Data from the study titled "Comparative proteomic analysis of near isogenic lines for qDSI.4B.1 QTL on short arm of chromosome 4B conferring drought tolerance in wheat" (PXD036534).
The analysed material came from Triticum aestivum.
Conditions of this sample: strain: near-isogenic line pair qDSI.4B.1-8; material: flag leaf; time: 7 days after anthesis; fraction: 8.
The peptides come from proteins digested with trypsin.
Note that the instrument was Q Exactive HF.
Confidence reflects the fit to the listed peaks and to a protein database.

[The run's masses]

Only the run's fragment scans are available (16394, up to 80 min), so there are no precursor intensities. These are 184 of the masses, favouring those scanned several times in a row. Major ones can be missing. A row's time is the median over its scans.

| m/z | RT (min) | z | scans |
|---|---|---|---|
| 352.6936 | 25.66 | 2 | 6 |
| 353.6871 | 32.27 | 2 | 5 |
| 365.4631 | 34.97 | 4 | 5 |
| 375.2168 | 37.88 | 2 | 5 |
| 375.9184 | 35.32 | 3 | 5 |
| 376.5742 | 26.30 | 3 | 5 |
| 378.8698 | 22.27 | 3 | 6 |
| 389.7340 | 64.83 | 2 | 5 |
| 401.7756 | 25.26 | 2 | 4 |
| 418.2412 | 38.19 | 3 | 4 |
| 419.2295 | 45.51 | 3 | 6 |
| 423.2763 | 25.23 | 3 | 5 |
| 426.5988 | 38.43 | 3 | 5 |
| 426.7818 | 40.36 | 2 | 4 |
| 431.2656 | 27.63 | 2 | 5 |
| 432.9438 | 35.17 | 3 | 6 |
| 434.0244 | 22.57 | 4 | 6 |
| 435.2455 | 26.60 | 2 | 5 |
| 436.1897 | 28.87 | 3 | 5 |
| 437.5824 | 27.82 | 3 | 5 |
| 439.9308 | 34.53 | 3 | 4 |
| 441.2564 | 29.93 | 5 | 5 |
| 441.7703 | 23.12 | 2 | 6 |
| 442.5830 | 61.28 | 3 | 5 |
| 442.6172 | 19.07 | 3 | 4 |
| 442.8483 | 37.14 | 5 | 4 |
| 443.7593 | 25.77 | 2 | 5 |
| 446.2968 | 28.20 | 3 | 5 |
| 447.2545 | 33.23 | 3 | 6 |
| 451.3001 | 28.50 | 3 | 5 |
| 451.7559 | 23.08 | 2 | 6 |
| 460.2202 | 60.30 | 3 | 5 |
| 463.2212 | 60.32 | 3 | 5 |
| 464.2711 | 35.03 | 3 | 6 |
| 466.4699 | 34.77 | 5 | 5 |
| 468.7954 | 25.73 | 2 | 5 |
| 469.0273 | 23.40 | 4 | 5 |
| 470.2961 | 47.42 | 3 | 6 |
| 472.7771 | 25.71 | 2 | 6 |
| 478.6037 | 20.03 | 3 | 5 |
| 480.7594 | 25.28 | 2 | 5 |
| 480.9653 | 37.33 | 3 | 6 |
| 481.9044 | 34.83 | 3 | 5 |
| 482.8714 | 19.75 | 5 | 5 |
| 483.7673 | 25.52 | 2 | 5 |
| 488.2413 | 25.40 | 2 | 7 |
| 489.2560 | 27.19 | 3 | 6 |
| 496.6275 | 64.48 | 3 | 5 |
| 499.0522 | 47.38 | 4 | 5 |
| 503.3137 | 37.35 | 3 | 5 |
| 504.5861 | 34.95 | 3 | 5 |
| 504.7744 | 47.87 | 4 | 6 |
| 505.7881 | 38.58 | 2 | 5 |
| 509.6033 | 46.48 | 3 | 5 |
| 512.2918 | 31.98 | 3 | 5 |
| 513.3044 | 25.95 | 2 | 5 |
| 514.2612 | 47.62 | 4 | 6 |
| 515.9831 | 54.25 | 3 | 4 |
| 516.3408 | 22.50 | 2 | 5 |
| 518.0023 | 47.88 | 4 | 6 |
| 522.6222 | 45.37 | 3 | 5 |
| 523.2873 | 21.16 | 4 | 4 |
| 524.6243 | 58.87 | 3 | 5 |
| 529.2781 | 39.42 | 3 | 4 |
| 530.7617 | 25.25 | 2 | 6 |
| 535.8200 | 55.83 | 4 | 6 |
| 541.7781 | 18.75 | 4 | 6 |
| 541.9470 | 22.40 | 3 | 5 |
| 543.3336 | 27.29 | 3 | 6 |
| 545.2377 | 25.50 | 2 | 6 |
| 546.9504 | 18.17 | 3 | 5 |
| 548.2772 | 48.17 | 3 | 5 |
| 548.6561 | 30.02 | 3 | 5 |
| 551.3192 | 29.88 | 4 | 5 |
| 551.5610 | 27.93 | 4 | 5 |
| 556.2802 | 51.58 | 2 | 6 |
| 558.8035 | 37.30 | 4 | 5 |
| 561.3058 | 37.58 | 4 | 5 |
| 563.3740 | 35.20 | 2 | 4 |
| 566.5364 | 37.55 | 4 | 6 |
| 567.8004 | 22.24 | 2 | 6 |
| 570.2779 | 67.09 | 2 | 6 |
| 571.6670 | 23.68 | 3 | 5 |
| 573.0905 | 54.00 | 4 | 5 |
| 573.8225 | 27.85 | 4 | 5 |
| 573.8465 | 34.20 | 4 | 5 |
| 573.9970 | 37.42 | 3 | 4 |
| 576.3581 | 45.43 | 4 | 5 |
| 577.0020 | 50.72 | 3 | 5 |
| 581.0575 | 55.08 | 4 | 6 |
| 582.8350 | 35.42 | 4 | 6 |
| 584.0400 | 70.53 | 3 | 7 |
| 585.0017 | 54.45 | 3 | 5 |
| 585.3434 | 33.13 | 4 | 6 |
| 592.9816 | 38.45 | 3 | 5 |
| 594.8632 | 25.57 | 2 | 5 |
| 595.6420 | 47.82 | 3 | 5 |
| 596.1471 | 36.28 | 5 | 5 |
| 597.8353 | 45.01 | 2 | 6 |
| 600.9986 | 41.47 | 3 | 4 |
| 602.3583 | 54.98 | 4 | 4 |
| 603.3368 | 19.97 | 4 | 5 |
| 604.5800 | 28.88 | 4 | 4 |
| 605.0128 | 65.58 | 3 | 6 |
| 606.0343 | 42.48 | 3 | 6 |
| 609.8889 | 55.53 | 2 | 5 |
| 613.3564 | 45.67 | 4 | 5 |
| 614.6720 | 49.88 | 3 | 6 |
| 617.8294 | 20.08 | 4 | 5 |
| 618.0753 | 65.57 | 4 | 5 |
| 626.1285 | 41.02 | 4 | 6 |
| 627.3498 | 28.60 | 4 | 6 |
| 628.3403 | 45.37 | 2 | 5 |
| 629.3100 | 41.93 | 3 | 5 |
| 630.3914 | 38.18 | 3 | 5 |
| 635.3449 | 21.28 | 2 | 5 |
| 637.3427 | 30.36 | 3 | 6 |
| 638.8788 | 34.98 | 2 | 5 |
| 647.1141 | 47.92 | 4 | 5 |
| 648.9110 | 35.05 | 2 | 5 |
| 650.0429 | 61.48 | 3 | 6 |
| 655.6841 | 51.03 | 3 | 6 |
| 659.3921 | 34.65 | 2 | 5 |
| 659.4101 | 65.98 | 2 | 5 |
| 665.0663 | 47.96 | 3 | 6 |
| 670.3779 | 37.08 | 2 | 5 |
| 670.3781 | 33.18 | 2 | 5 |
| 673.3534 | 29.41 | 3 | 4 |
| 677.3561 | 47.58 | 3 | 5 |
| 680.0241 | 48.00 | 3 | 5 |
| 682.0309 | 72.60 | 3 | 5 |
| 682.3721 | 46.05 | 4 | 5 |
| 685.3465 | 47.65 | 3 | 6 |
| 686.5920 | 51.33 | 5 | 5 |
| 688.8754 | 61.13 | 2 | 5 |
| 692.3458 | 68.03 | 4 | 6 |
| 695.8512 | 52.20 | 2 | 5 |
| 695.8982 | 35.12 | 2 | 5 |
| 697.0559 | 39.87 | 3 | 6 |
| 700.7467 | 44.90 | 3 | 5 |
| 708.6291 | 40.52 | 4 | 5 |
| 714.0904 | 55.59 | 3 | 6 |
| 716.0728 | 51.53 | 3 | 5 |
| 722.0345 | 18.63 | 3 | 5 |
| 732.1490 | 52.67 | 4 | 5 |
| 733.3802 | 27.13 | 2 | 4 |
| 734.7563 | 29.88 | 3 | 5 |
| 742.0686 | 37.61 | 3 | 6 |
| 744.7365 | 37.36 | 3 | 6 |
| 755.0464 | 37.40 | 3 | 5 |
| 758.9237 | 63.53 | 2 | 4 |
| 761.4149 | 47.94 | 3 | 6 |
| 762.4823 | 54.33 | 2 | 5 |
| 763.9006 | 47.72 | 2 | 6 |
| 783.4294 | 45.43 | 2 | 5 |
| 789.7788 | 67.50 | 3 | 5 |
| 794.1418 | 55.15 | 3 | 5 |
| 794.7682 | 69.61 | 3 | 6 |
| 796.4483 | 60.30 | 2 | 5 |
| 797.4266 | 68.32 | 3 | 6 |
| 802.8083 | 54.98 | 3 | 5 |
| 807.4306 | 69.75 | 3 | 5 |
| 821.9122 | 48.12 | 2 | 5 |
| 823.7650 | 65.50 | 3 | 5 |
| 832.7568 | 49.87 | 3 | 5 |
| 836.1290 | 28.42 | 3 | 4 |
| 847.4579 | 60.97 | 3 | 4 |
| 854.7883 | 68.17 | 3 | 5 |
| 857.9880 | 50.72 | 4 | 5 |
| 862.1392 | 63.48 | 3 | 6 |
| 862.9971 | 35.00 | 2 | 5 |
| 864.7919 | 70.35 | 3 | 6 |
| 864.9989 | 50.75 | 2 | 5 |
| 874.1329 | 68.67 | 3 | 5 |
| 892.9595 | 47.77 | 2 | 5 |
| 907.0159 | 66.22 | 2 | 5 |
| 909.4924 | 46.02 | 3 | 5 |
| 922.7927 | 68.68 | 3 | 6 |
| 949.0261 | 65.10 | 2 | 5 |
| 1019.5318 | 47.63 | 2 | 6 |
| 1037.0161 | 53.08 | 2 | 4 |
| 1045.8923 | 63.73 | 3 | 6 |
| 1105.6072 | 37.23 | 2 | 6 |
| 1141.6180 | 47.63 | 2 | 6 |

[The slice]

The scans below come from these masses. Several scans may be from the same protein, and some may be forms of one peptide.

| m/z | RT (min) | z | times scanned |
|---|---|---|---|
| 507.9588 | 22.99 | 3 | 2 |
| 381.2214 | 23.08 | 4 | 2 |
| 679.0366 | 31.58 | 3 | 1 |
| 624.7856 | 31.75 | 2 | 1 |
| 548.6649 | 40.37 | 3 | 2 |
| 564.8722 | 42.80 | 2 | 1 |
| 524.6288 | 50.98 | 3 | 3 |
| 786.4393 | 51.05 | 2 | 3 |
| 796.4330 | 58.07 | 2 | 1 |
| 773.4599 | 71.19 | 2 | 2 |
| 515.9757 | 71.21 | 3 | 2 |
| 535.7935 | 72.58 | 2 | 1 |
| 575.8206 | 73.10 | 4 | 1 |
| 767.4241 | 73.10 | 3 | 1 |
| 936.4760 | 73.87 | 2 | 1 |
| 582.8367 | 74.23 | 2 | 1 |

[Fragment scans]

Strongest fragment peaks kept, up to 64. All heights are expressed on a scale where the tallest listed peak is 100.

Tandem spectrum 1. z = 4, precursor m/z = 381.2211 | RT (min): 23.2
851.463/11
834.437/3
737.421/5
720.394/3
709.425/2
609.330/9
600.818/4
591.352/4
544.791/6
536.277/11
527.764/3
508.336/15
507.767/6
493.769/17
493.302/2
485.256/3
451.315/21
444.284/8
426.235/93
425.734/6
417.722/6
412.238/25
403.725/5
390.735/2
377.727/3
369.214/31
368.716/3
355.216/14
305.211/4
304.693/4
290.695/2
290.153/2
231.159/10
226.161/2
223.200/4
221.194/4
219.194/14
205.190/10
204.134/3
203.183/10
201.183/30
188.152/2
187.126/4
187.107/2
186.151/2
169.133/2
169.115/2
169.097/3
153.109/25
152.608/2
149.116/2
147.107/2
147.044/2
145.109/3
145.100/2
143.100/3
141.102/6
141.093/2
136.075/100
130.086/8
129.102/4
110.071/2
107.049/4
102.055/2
Proposed sequence: (+304.21)-RFENYGK(+304.21) (0.99)
Protein: Photosystem I reaction center subunit III (CFC21_079761, A0A9R1I0L0)
Peak assignments: 136.075 -> imm. Y, 426.235 -> b4 2+, 369.214 -> b3 2+, 451.315 -> y1, 508.336 -> y2, 851.463 -> b4, 536.277 -> b6 2+, 231.159 -> b1 2+, 417.722 -> b4-NH3 2+, 507.767 -> b5 2+, 737.421 -> b3, 305.211 -> tag ion, 591.352 -> b2-NH3, 304.693 -> b2 2+, 527.764 -> b6-NH3 2+, 720.394 -> b3-NH3, 834.437 -> b4-NH3, 102.055 -> imm. E, 226.161 -> y1 2+, 709.425 -> a3

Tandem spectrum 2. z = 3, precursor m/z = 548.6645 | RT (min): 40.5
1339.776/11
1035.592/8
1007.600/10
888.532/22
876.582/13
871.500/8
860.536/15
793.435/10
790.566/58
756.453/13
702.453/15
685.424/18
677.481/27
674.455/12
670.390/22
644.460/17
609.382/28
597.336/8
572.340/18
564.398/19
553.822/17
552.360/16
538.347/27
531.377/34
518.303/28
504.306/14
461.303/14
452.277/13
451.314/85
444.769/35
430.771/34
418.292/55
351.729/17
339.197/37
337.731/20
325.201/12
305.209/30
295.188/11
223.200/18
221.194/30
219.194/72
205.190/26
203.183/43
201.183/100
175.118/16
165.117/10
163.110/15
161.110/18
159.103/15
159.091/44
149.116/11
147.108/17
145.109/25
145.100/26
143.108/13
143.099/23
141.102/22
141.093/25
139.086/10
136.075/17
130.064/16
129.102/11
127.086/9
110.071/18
Proposed sequence: (+304.21)-RQLWFASK(+304.21) (0.99)
Protein: Chlorophyll a-b binding protein, chloroplastic (LOC123144198, W5GFA4)
Peak assignments: 451.314 -> y1, 159.091 -> imm. W, 444.769 -> b4 2+, 305.209 -> tag ion, 609.382 -> y3, 518.303 -> b5 2+, 538.347 -> y2, 888.532 -> b4, 572.340 -> b2-NH3, 685.424 -> b3-NH3, 553.822 -> b6 2+, 351.729 -> b3 2+, 702.453 -> b3, 860.536 -> a4, 756.453 -> y4, 674.455 -> a3, 295.188 -> b2 2+, 1007.600 -> a5, 871.500 -> b4-NH3, 1035.592 -> b5, 597.336 -> b7 2+

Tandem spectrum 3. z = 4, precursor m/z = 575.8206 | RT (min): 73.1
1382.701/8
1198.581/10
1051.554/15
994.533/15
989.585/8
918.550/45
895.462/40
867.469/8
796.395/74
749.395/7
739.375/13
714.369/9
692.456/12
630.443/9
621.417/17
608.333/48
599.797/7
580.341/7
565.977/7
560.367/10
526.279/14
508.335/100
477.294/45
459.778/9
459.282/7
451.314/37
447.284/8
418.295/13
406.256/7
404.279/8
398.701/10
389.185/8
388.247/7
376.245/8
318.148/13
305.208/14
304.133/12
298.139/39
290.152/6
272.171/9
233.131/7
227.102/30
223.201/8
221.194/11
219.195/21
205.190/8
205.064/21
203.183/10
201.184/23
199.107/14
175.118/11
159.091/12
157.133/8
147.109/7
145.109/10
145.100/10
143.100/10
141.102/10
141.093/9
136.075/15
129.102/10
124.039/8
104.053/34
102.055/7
Proposed sequence: (+304.21)-TAMMGVVGM(+15.99)IAPEALGK(+304.21) (0.99)
Protein: Chlorophyll a-b binding protein, chloroplastic (LOC123144198, W5GFA4)
Peak assignments: 508.335 -> y2, 796.395 -> b5, 608.333 -> b3, 477.294 -> b2, 918.550 -> y6, 895.462 -> b6, 298.139 -> int. APE, 451.314 -> y1, 104.053 -> imm. M, 227.102 -> int. PE, 205.064 -> int. GM(+15.99), 621.417 -> y3, 994.533 -> b7, 1051.554 -> b8, 199.107 -> int. PE-CO, 305.208 -> tag ion, 739.375 -> b4, 318.148 -> int. GM(+15.99)I, 304.133 -> int. VGM(+15.99), 692.456 -> y4, 1198.581 -> b9, 459.778 -> y6 2+, 989.585 -> y7, 867.469 -> a6, 389.185 -> int. GM(+15.99)IA, 1382.701 -> b11, 406.256 -> b1, 580.341 -> a3, 102.055 -> imm. E, 459.282 -> b2-H2O

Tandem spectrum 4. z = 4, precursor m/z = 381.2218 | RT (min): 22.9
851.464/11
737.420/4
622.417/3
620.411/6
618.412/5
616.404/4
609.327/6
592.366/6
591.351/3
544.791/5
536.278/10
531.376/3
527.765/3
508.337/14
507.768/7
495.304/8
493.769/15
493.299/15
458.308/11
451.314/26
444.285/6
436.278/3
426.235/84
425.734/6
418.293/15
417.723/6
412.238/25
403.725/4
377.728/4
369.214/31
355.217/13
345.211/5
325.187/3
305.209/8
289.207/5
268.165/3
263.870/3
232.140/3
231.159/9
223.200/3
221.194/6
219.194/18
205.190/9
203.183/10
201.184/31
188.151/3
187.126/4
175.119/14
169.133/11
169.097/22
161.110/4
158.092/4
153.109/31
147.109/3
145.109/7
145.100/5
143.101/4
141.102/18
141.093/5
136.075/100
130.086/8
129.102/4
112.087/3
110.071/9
The same precursor as scan 1 and at about the same time. Shared peaks include that scan's b3, b3 2+, b4, b4 2+, b5 2+, b6 2+, y1 and y2.
Proposed sequence: (+304.21)-RFENYGK(+304.21) (0.95)
Protein: Photosystem I reaction center subunit III (CFC21_079761, A0A9R1I0L0)
Peak assignments: 136.075 -> imm. Y, 426.235 -> b4 2+, 369.214 -> b3 2+, 451.314 -> y1, 508.337 -> y2, 851.464 -> b4, 536.278 -> b6 2+, 231.159 -> b1 2+, 305.209 -> tag ion, 507.768 -> b5 2+, 417.723 -> b4-NH3 2+, 737.420 -> b3, 527.765 -> b6-NH3 2+, 112.087 -> imm. R-NH3, 591.351 -> b2-NH3

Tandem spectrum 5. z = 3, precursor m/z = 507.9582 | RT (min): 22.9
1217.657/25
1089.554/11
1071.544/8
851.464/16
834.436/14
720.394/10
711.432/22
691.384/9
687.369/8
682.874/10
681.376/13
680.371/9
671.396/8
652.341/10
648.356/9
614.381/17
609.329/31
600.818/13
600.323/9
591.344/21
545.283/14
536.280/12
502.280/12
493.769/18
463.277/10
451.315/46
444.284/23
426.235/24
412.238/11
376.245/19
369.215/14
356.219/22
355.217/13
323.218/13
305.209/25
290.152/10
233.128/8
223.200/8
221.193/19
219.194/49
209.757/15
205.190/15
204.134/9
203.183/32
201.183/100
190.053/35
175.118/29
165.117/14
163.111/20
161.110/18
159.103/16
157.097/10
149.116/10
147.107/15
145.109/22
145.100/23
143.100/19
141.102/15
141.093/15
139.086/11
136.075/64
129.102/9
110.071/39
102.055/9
The same neutral mass as scan 1, in a different charge state and at about the same time. Shared peaks include scan 1's b3 2+, b4, b4 2+, b6 2+ and y1.
Proposed sequence: (+304.21)-RFENYGK(+304.21) (0.75); something unlisted (0.25)
Protein: Photosystem I reaction center subunit III (CFC21_079761, A0A9R1I0L0), if the peptide is right
Peak assignments: 136.075 -> imm. Y, 451.315 -> y1, 305.209 -> tag ion, 426.235 -> b4 2+, 851.464 -> b4, 369.215 -> b3 2+, 834.436 -> b4-NH3, 502.280 -> precursor-NH3 3+, 536.280 -> b6 2+, 720.394 -> b3-NH3, 102.055 -> imm. E, 1071.544 -> b6, 671.396 -> y3

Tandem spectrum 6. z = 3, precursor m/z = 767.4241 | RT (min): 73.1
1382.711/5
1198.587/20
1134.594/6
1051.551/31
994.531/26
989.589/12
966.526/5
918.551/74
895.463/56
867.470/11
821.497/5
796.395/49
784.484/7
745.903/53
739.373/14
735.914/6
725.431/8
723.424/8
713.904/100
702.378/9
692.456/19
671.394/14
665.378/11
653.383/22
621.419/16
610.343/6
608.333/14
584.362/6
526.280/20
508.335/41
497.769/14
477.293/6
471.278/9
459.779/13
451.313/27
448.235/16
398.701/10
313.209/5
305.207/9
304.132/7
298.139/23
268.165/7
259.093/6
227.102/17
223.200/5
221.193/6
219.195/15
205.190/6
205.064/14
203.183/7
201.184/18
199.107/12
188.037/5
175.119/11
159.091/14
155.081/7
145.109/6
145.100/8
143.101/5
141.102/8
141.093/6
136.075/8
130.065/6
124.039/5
Same neutral mass as scan 3, in a different charge state and at about the same time. Recurring here: scan 3's b11, y1, y2, y3, y4, y6, y6 2+ and y7.
Proposed sequence: (+304.21)-TAMMGVVGM(+15.99)IAPEALGK(+304.21) (0.99)
Protein: Chlorophyll a-b binding protein, chloroplastic (LOC123144198, W5GFA4)
Peak assignments: 918.551 -> y6, 895.463 -> b6, 796.395 -> b5, 508.335 -> y2, 1051.551 -> b8, 451.313 -> y1, 994.531 -> b7, 298.139 -> int. APE, 1198.587 -> b9, 692.456 -> y4, 227.102 -> int. PE, 621.419 -> y3, 205.064 -> int. GM(+15.99), 739.373 -> b4, 608.333 -> b3, 459.779 -> y6 2+, 989.589 -> y7, 199.107 -> int. PE-CO, 867.470 -> a6, 304.132 -> int. VGM(+15.99), 477.293 -> b2, 1134.594 -> b9-CH4SO, 821.497 -> y5, 1382.711 -> b11

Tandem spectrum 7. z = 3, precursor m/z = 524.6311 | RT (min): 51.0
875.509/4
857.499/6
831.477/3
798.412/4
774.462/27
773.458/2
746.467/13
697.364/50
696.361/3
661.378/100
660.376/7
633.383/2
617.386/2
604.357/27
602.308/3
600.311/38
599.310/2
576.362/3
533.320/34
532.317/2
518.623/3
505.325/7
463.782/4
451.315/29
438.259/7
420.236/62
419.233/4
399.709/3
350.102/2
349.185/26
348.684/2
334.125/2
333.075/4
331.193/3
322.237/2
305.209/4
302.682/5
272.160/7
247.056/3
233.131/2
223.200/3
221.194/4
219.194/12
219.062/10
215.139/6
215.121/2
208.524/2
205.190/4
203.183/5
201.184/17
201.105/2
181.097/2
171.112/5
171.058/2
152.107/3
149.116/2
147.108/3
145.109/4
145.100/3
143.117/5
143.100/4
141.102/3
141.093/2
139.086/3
Proposed sequence: (+304.21)-DIAGLTPC(+45.99)K(+304.21) (0.99)
Protein: Photosystem I reaction center subunit III (CFC21_079761, A0A9R1I0L0)
Peak assignments: 661.378 -> b4, 420.236 -> b1, 697.364 -> y3, 600.311 -> y2, 533.320 -> b2, 451.315 -> y1, 604.357 -> b3, 774.462 -> b5, 349.185 -> y3 2+, 746.467 -> a5, 219.062 -> int. PC(+45.99)-CO, 272.160 -> int. GLT, 505.325 -> a2, 215.139 -> int. LT, 857.499 -> b6-H2O, 171.112 -> int. GL, 143.117 -> int. GL-CO, 305.209 -> tag ion, 798.412 -> y4, 875.509 -> b6, 247.056 -> int. PC(+45.99), 518.623 -> precursor-H2O 3+, 399.709 -> y4 2+, 576.362 -> a3, 633.383 -> a4

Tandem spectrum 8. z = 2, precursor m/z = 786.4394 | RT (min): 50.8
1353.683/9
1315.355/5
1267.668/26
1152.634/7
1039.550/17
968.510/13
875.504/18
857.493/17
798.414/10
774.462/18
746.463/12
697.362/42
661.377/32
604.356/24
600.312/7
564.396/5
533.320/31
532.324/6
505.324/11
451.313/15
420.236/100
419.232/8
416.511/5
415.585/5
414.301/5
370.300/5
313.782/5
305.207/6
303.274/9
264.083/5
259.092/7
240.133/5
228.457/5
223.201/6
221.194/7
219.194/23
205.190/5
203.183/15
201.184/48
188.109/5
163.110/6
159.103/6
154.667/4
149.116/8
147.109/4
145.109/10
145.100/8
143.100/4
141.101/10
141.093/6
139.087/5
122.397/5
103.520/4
Same neutral mass as scan 7, in a different charge state and at about the same time. Recurring here: that scan's b3, b4, b5, b6, y1, y2, y3 and y4.
Proposed sequence: (+304.21)-DIAGLTPC(+45.99)K(+304.21) (0.99)
Protein: Photosystem I reaction center subunit III (CFC21_079761, A0A9R1I0L0)
Peak assignments: 420.236 -> b1, 697.362 -> y3, 661.377 -> b4, 533.320 -> b2, 604.356 -> b3, 774.462 -> b5, 875.504 -> b6, 1039.550 -> y7, 857.493 -> b6-H2O, 451.313 -> y1, 968.510 -> y6, 746.463 -> a5, 505.324 -> a2, 798.414 -> y4, 1152.634 -> y8, 600.312 -> y2

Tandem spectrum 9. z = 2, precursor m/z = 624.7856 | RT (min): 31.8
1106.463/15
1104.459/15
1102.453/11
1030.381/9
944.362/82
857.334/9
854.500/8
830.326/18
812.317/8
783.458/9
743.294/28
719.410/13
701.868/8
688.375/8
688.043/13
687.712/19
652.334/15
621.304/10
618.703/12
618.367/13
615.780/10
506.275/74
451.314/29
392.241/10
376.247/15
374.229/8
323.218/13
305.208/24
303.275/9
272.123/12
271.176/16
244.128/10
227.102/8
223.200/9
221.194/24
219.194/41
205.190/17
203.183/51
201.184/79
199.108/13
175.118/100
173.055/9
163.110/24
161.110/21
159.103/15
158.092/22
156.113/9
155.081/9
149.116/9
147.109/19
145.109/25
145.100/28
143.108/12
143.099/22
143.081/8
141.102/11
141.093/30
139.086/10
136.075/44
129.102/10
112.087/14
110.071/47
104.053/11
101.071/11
Proposed sequence: (+304.21)-SC(+45.99)SDSMLR (0.99)
Protein: Glycosyltransferase (LOC123083384, A0A3B6I6A6)
Peak assignments: 175.118 -> y1, 506.275 -> y4, 743.294 -> b4, 158.092 -> y1-NH3, 830.326 -> b5, 271.176 -> y2-NH3, 112.087 -> imm. R-NH3, 104.053 -> imm. M, 621.304 -> y5, 392.241 -> b1, 615.780 -> precursor-H2O 2+, 857.334 -> y7, 812.317 -> b5-H2O

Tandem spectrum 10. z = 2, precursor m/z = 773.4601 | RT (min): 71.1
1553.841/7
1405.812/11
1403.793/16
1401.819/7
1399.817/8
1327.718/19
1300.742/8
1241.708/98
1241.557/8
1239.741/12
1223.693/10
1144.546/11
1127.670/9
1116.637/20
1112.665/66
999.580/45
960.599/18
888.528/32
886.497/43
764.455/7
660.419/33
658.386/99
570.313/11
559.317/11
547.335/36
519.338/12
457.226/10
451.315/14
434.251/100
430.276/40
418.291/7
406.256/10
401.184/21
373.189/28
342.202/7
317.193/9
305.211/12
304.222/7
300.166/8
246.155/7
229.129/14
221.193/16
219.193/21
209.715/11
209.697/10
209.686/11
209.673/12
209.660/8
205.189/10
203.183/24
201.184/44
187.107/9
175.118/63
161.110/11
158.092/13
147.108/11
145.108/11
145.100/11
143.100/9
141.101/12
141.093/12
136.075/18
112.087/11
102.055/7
Proposed sequence: (+304.21)-EIIIDVELAAR (0.99)
Protein: Photosystem I reaction center subunit III (CFC21_079761, A0A9R1I0L0)
Peak assignments: 434.251 -> b1, 658.386 -> y6, 1112.665 -> y10, 175.118 -> y1, 999.580 -> y9, 886.497 -> y8, 430.276 -> y4, 547.335 -> b2, 660.419 -> b3, 888.528 -> b5, 1116.637 -> b7, 229.129 -> y2-NH3, 158.092 -> y1-NH3, 305.211 -> tag ion, 519.338 -> a2, 112.087 -> imm. R-NH3, 559.317 -> y5, 457.226 -> int. IDVE, 406.256 -> a1, 317.193 -> y3, 300.166 -> y3-NH3, 342.202 -> int. IID, 246.155 -> y2, 102.055 -> imm. E, 764.455 -> precursor-H2O 2+

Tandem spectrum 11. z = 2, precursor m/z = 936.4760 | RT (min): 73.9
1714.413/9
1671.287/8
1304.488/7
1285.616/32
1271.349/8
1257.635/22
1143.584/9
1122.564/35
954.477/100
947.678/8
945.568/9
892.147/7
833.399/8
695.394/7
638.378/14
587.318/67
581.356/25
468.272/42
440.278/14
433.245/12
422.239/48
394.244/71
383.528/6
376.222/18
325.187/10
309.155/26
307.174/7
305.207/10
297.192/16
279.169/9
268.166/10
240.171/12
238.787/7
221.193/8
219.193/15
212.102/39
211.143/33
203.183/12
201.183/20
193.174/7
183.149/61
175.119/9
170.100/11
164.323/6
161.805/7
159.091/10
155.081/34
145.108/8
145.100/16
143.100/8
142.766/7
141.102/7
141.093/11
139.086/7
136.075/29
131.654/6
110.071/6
Proposed sequence: (+304.21)-YLGGSGDPAYPGGPIF (0.99)
Protein: Chlorophyll a-b binding protein, chloroplastic (LOC123144198, W5GFA4)
Peak assignments: 954.477 -> b7, 587.318 -> y6, 422.239 -> int. PGGPI, 468.272 -> b1, 212.102 -> int. PGG, 1122.564 -> b9, 1285.616 -> b10, 136.075 -> imm. Y, 309.155 -> int. PGGP, 581.356 -> b2, 1257.635 -> a10, 376.222 -> y3, 638.378 -> b3, 440.278 -> a1, 433.245 -> y4, 268.166 -> int. GPI, 325.187 -> int. GGPI, 279.169 -> y2, 695.394 -> b4

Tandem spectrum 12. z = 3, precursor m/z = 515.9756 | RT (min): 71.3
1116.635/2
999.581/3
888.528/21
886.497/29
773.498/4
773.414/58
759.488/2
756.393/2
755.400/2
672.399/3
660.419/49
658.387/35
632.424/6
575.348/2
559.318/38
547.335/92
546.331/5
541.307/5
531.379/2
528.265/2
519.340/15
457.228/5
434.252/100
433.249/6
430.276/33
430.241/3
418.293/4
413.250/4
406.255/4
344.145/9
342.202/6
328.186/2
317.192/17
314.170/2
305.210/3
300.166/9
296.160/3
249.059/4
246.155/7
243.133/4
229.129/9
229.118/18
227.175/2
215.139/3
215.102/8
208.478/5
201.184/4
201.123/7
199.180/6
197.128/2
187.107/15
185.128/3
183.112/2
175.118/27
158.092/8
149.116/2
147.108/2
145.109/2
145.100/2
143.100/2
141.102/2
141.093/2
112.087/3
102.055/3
Same neutral mass as scan 10, at another charge and at about the same time. The peaks in common include that scan's y1, y2, y3, y4, y5, y6, y8 and y9.
Proposed sequence: (+304.21)-EIIIDVELAAR (0.99)
Protein: Photosystem I reaction center subunit III (CFC21_079761, A0A9R1I0L0)
Peak assignments: 434.252 -> b1, 547.335 -> b2, 773.414 -> y7, 660.419 -> b3, 559.318 -> y5, 658.387 -> y6, 430.276 -> y4, 886.497 -> y8, 175.118 -> y1, 888.528 -> b5, 229.118 -> int. ID, 317.192 -> y3, 187.107 -> int. DV-CO, 519.340 -> a2, 229.129 -> y2-NH3, 344.145 -> int. DVE, 300.166 -> y3-NH3, 158.092 -> y1-NH3, 215.102 -> int. DV, 246.155 -> y2, 201.123 -> int. ID-CO, 199.180 -> int. II-CO, 342.202 -> int. IID, 632.424 -> a3, 457.228 -> int. IDVE, 541.307 -> y5-H2O, 406.255 -> a1, 773.498 -> b4, 413.250 -> y4-NH3, 243.133 -> int. EL, 102.055 -> imm. E, 999.581 -> y9, 215.139 -> int. EL-CO, 296.160 -> int. ELA-H2O, 305.210 -> tag ion, 112.087 -> imm. R-NH3, 185.128 -> int. LA, 755.400 -> y7-H2O, 1116.635 -> b7, 314.170 -> int. ELA, 227.175 -> int. II, 328.186 -> int. IDV, 756.393 -> y7-NH3

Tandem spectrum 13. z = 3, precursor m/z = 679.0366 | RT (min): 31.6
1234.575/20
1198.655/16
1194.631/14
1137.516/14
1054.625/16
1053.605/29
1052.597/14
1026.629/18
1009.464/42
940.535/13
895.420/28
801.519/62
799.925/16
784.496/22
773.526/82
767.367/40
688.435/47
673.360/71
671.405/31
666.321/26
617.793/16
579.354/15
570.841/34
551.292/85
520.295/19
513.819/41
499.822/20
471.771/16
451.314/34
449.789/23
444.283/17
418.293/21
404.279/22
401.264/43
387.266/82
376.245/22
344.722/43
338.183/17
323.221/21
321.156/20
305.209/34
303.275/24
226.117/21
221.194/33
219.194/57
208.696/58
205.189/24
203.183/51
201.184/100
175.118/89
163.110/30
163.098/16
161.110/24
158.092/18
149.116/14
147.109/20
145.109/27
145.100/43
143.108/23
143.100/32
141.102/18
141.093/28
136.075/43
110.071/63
Proposed sequence: (+304.21)-RLNLPQNQTDNVYR (0.99)
Protein: Nucleoporin Nup133/Nup155-like N-terminal domain-containing protein (CFC21_051431, A0A9R1K5J2)
Peak assignments: 175.118 -> y1, 551.292 -> y4, 773.526 -> a4, 673.360 -> precursor-NH3 3+, 801.519 -> b4, 688.435 -> b3, 344.722 -> b3 2+, 136.075 -> imm. Y, 401.264 -> b4 2+, 1009.464 -> y8, 513.819 -> b6 2+, 767.367 -> y6, 305.209 -> tag ion, 570.841 -> b7 2+, 671.405 -> b3-NH3, 895.420 -> y7, 666.321 -> y5, 449.789 -> b5 2+, 784.496 -> b4-NH3, 226.117 -> int. PQ, 321.156 -> y2-NH3, 1234.575 -> y10, 158.092 -> y1-NH3, 1026.629 -> b6, 338.183 -> y2, 617.793 -> y10 2+, 799.925 -> b11 2+, 1137.516 -> y9

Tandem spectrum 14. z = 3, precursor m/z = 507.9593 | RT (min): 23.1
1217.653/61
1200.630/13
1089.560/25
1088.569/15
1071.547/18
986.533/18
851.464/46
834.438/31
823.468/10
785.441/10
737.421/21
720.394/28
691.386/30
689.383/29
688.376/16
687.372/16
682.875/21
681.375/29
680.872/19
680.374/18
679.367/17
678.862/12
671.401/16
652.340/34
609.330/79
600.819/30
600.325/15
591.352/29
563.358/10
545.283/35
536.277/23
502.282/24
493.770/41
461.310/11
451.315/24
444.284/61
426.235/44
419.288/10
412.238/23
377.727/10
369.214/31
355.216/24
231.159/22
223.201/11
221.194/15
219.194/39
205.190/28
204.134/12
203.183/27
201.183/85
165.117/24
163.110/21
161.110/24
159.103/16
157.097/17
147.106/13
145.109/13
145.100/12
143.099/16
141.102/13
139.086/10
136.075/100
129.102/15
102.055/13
Same neutral mass as scan 1, at another charge and at about the same time. Shared peaks include that scan's b1 2+, b3, b3 2+, b4, b4 2+, b6 2+ and y1.
Proposed sequence: (+304.21)-RFENYGK(+304.21) (0.90)
Protein: Photosystem I reaction center subunit III (CFC21_079761, A0A9R1I0L0)
Peak assignments: 136.075 -> imm. Y, 851.464 -> b4, 426.235 -> b4 2+, 369.214 -> b3 2+, 834.438 -> b4-NH3, 591.352 -> b2-NH3, 720.394 -> b3-NH3, 451.315 -> y1, 502.282 -> precursor-NH3 3+, 536.277 -> b6 2+, 231.159 -> b1 2+, 737.421 -> b3, 1071.547 -> b6, 671.401 -> y3, 102.055 -> imm. E, 461.310 -> b1, 823.468 -> a4, 785.441 -> y4

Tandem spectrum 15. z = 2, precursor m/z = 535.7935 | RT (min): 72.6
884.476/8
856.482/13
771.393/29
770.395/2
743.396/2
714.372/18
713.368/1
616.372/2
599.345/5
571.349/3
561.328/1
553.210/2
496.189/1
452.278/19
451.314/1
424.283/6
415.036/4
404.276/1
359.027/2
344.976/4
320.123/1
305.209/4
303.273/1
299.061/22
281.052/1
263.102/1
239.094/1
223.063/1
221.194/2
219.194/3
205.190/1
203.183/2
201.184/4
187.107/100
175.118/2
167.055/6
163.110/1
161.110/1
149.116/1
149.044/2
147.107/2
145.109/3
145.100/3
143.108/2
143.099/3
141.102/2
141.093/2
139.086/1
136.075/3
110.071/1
Proposed sequence: (+304.21)-FFDGLPA (0.90)
Protein: diaminopimelate decarboxylase (CFC21_082617, A0A9R1L576)
Peak assignments: 187.107 -> y2, 771.393 -> b4, 452.278 -> b1, 714.372 -> b3, 856.482 -> a5, 884.476 -> b5, 424.283 -> a1, 599.345 -> b2, 305.209 -> tag ion, 571.349 -> a2, 743.396 -> a4, 263.102 -> int. FD, 320.123 -> int. FDG

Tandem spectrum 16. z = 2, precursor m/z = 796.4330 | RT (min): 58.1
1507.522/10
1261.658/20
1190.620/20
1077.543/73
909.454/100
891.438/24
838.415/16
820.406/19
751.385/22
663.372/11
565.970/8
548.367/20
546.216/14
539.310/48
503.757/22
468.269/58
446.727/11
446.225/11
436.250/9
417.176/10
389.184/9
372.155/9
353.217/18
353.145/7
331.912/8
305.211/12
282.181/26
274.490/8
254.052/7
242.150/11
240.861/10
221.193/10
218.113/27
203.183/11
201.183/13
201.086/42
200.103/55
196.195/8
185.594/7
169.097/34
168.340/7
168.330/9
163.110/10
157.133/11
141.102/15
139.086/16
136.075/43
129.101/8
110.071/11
Proposed sequence: (+304.21)-YAPDSAPALAIQA (0.99)
Protein: Photosystem I reaction center subunit III (CFC21_079761, A0A9R1I0L0)
Peak assignments: 909.454 -> b6, 1077.543 -> b8, 468.269 -> b1, 200.103 -> y2-H2O, 539.310 -> b2, 136.075 -> imm. Y, 201.086 -> y2-NH3, 169.097 -> int. AP, 218.113 -> y2, 891.438 -> b6-H2O, 751.385 -> b4, 1190.620 -> b9, 1261.658 -> b10, 820.406 -> b5-H2O, 353.217 -> int. APAL, 838.415 -> b5, 141.102 -> int. AP-CO, 305.211 -> tag ion, 242.150 -> int. IQ

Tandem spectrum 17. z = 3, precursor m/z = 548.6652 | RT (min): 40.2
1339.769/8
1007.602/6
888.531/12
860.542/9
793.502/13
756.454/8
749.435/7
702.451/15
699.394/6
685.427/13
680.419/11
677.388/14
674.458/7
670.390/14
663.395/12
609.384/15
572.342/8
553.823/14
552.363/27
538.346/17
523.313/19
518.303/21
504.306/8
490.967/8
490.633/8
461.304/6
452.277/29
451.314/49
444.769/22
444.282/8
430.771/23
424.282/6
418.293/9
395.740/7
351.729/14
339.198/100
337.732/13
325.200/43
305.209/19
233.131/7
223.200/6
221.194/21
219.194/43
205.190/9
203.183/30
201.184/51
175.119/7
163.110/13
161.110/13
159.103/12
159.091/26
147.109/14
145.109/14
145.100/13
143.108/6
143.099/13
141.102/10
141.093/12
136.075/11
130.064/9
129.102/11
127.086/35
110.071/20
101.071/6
Same precursor as scan 2 and at about the same time. Shared peaks include scan 2's b4, b4 2+, b5 2+, b6 2+, y1, y2, y3 and y4.
Proposed sequence: (+304.21)-RQLWFASK(+304.21) (0.99)
Protein: Chlorophyll a-b binding protein, chloroplastic (LOC123144198, W5GFA4)
Peak assignments: 451.314 -> y1, 159.091 -> imm. W, 444.769 -> b4 2+, 518.303 -> b5 2+, 305.209 -> tag ion, 538.346 -> y2, 609.384 -> y3, 702.451 -> b3, 351.729 -> b3 2+, 553.823 -> b6 2+, 685.427 -> b3-NH3, 888.531 -> b4, 860.542 -> a4, 756.454 -> y4, 572.342 -> b2-NH3, 674.458 -> a3, 101.071 -> imm. Q

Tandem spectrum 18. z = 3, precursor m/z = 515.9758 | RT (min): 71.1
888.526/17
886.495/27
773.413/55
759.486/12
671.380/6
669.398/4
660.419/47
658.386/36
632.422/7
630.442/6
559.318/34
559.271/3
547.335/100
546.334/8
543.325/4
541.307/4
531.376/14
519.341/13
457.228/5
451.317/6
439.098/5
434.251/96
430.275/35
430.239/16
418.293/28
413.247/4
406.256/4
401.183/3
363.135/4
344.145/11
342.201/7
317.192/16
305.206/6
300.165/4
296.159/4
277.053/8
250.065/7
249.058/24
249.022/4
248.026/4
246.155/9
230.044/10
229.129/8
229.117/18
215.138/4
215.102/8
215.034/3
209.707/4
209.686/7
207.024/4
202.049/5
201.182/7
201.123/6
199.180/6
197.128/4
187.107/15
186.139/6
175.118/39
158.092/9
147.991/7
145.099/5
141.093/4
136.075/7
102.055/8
The same neutral mass as scan 10, at another charge and at about the same time. Shared peaks include scan 10's b5, y1, y2, y3, y4, y5, y6 and y8.
Proposed sequence: (+304.21)-EIIIDVELAAR (0.99)
Protein: Photosystem I reaction center subunit III (CFC21_079761, A0A9R1I0L0)
Peak assignments: 547.335 -> b2, 434.251 -> b1, 773.413 -> y7, 660.419 -> b3, 175.118 -> y1, 658.386 -> y6, 430.275 -> y4, 559.318 -> y5, 886.495 -> y8, 229.117 -> int. ID, 888.526 -> b5, 317.192 -> y3, 187.107 -> int. DV-CO, 519.341 -> a2, 344.145 -> int. DVE, 246.155 -> y2, 158.092 -> y1-NH3, 102.055 -> imm. E, 229.129 -> y2-NH3, 215.102 -> int. DV, 632.422 -> a3, 342.201 -> int. IID, 201.123 -> int. ID-CO, 457.228 -> int. IDVE, 406.256 -> a1, 541.307 -> y5-H2O, 413.247 -> y4-NH3, 300.165 -> y3-NH3

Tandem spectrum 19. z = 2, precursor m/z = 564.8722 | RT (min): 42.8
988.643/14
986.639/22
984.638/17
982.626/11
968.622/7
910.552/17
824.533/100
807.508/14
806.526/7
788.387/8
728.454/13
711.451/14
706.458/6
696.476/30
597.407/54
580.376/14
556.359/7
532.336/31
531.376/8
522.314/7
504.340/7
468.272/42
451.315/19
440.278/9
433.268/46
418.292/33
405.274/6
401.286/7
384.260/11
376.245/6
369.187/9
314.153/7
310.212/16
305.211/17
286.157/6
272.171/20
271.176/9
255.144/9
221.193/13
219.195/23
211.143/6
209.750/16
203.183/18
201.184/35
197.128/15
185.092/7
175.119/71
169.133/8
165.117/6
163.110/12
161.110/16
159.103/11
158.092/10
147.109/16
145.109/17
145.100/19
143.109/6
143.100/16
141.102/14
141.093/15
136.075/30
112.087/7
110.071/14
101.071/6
Proposed sequence: (+304.21)-QVPVLLR (0.90)
Protein: diaminopimelate decarboxylase (CFC21_082617, A0A9R1L576)
Peak assignments: 175.119 -> y1, 597.407 -> y5, 433.268 -> b1, 532.336 -> b2, 696.476 -> y6, 305.211 -> tag ion, 310.212 -> int. PVL, 580.376 -> y5-NH3, 728.454 -> b4, 384.260 -> y3-NH3, 158.092 -> y1-NH3, 271.176 -> y2-NH3, 112.087 -> imm. R-NH3, 504.340 -> a2, 556.359 -> precursor-NH3 2+, 401.286 -> y3, 101.071 -> imm. Q, 405.274 -> a1

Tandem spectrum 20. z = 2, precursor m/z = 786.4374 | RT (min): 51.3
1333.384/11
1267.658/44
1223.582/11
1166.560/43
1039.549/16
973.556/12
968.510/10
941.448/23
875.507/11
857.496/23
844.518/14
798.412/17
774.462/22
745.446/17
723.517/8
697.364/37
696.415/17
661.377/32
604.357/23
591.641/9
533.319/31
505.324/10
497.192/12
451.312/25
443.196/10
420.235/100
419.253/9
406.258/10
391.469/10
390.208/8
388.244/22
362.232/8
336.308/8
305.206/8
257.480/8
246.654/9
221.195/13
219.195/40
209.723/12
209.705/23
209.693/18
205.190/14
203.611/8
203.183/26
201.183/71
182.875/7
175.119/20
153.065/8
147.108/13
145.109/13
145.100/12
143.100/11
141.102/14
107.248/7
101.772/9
The same precursor as scan 8. The peaks in common include that scan's b4, b5, b6, y1, y3, y4, y6 and y7.
Proposed sequence: (+304.21)-DIAGLTPC(+45.99)K(+304.21) (0.99)
Protein: Photosystem I reaction center subunit III (CFC21_079761, A0A9R1I0L0)
Peak assignments: 420.235 -> b1, 697.364 -> y3, 661.377 -> b4, 533.319 -> b2, 451.312 -> y1, 604.357 -> b3, 857.496 -> b6-H2O, 774.462 -> b5, 798.412 -> y4, 1039.549 -> y7, 875.507 -> b6, 968.510 -> y6, 505.324 -> a2

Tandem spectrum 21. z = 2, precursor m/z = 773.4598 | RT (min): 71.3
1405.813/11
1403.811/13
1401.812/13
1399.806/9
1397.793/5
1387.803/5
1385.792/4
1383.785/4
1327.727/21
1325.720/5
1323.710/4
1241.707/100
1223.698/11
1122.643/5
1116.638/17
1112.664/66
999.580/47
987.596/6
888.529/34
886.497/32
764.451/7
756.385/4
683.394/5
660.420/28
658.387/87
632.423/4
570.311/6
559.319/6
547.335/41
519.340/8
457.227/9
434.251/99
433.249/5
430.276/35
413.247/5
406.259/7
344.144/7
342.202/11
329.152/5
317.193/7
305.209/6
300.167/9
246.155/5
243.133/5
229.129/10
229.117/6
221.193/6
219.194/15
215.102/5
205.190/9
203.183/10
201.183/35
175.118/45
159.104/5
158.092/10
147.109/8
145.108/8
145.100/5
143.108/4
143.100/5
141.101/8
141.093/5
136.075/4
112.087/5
The same neutral mass as scan 12, at another charge and at about the same time. The peaks in common include that scan's y1, y2, y3, y4, y5, y6, y8 and y9.
Proposed sequence: (+304.21)-EIIIDVELAAR (0.99)
Protein: Photosystem I reaction center subunit III (CFC21_079761, A0A9R1I0L0)
Peak assignments: 434.251 -> b1, 658.387 -> y6, 1112.664 -> y10, 999.580 -> y9, 175.118 -> y1, 547.335 -> b2, 430.276 -> y4, 888.529 -> b5, 886.497 -> y8, 660.420 -> b3, 1116.638 -> b7, 342.202 -> int. IID, 229.129 -> y2-NH3, 158.092 -> y1-NH3, 300.167 -> y3-NH3, 457.227 -> int. IDVE, 519.340 -> a2, 344.144 -> int. DVE, 317.193 -> y3, 406.259 -> a1, 764.451 -> precursor-H2O 2+, 229.117 -> int. ID, 987.596 -> b6, 559.319 -> y5, 243.133 -> int. EL, 112.087 -> imm. R-NH3, 246.155 -> y2, 215.102 -> int. DV, 413.247 -> y4-NH3, 756.385 -> y7-NH3, 632.423 -> a3

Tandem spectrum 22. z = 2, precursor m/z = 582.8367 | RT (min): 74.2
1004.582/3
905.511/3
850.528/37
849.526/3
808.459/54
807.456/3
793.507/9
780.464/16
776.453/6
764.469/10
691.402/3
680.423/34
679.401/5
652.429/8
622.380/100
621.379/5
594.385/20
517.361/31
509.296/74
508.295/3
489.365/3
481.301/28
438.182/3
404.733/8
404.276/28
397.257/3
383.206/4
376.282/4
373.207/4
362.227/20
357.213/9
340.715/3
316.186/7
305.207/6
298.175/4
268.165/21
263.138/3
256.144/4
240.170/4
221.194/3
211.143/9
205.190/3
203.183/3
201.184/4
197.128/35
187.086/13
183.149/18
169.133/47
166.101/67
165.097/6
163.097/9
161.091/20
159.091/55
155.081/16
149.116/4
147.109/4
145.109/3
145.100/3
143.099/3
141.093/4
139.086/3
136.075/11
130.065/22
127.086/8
Proposed sequence: (+304.21)-GFIWPVAA (0.98)
Protein: Photosystem I reaction center subunit III (CFC21_079761, A0A9R1I0L0)
Peak assignments: 622.380 -> b3, 509.296 -> b2, 159.091 -> imm. W, 808.459 -> b4, 481.301 -> a2, 268.165 -> int. PVA, 362.227 -> b1, 161.091 -> y2, 594.385 -> a3, 780.464 -> a4, 357.213 -> y4, 383.206 -> int. WPV, 905.511 -> b5, 1004.582 -> b6

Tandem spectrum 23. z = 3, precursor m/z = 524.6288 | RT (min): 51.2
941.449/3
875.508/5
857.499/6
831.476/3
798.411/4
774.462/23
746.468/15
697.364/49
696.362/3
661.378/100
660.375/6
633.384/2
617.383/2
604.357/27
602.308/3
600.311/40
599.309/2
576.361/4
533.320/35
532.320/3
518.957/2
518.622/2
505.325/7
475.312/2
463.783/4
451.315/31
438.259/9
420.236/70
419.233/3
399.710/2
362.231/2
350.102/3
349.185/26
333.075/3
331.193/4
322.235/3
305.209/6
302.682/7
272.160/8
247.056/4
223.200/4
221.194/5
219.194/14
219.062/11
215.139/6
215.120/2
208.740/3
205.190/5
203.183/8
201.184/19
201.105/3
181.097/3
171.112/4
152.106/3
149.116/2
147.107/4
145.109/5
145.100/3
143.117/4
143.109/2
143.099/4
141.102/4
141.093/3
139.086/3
Same neutral mass as scan 8, in a different charge state and at about the same time. The peaks in common include scan 8's b3, b4, b5, b6, y1, y2, y3 and y4.
Proposed sequence: (+304.21)-DIAGLTPC(+45.99)K(+304.21) (0.99)
Protein: Photosystem I reaction center subunit III (CFC21_079761, A0A9R1I0L0)
Peak assignments: 661.378 -> b4, 420.236 -> b1, 697.364 -> y3, 600.311 -> y2, 533.320 -> b2, 451.315 -> y1, 604.357 -> b3, 349.185 -> y3 2+, 774.462 -> b5, 746.468 -> a5, 219.062 -> int. PC(+45.99)-CO, 272.160 -> int. GLT, 505.325 -> a2, 857.499 -> b6-H2O, 215.139 -> int. LT, 305.209 -> tag ion, 875.508 -> b6, 143.117 -> int. GL-CO, 171.112 -> int. GL, 247.056 -> int. PC(+45.99), 798.411 -> y4, 576.361 -> a3, 399.710 -> y4 2+, 518.957 -> precursor-H2O 3+ M+1, 518.622 -> precursor-H2O 3+, 633.384 -> a4

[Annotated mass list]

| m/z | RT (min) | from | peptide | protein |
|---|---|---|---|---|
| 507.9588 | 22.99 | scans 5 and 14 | (+304.21)-RFENYGK(+304.21) | Photosystem I reaction center subunit III (A0A9R1I0L0) |
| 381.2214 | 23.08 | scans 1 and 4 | (+304.21)-RFENYGK(+304.21) | Photosystem I reaction center subunit III (A0A9R1I0L0) |
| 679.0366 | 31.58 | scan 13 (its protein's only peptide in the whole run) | (+304.21)-RLNLPQNQTDNVYR | Nucleoporin Nup133/Nup155-like N-terminal domain-containing protein (A0A9R1K5J2) (rests on one peptide) |
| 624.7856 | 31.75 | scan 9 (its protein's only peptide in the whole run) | (+304.21)-SC(+45.99)SDSMLR | Glycosyltransferase (A0A3B6I6A6) (rests on one peptide) |
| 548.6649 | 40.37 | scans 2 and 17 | (+304.21)-RQLWFASK(+304.21) | Chlorophyll a-b binding protein, chloroplastic (W5GFA4) |
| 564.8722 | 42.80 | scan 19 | (+304.21)-QVPVLLR | diaminopimelate decarboxylase (A0A9R1L576) |
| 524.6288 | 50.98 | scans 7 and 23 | (+304.21)-DIAGLTPC(+45.99)K(+304.21) | Photosystem I reaction center subunit III (A0A9R1I0L0) |
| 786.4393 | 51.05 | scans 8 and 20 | (+304.21)-DIAGLTPC(+45.99)K(+304.21) | Photosystem I reaction center subunit III (A0A9R1I0L0) |
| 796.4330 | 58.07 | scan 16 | (+304.21)-YAPDSAPALAIQA | Photosystem I reaction center subunit III (A0A9R1I0L0) |
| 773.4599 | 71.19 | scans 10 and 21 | (+304.21)-EIIIDVELAAR | Photosystem I reaction center subunit III (A0A9R1I0L0) |
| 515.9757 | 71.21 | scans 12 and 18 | (+304.21)-EIIIDVELAAR | Photosystem I reaction center subunit III (A0A9R1I0L0) |
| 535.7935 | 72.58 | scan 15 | (+304.21)-FFDGLPA | diaminopimelate decarboxylase (A0A9R1L576) |
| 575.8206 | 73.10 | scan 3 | (+304.21)-TAMMGVVGM(+15.99)IAPEALGK(+304.21) | Chlorophyll a-b binding protein, chloroplastic (W5GFA4) |
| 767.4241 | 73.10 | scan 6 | (+304.21)-TAMMGVVGM(+15.99)IAPEALGK(+304.21) | Chlorophyll a-b binding protein, chloroplastic (W5GFA4) |
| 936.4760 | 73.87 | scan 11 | (+304.21)-YLGGSGDPAYPGGPIF | Chlorophyll a-b binding protein, chloroplastic (W5GFA4) |
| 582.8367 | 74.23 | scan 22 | (+304.21)-GFIWPVAA | Photosystem I reaction center subunit III (A0A9R1I0L0) |

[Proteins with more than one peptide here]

- Scans 1, 4, 7, 8, 10, 12, 14, 16, 18, 20, 21, 22 and 23: 5 peptides of Photosystem I reaction center subunit III (CFC21_079761, A0A9R1I0L0). These scans cover residues 74-82, 105-117, 125-131, 191-201 and 206-213 of its 231 residues. Scan 5 may belong here too.
- Scans 2, 3, 6, 11 and 17: 3 peptides of Chlorophyll a-b binding protein, chloroplastic (LOC123144198, W5GFA4). These scans cover residues 48-55, 101-117 and 186-201 of its 269 residues.
- Scans 15 and 19: 2 peptides of diaminopimelate decarboxylase (CFC21_082617, A0A9R1L576). These scans cover residues 206-212 and 478-484 of its 484 residues.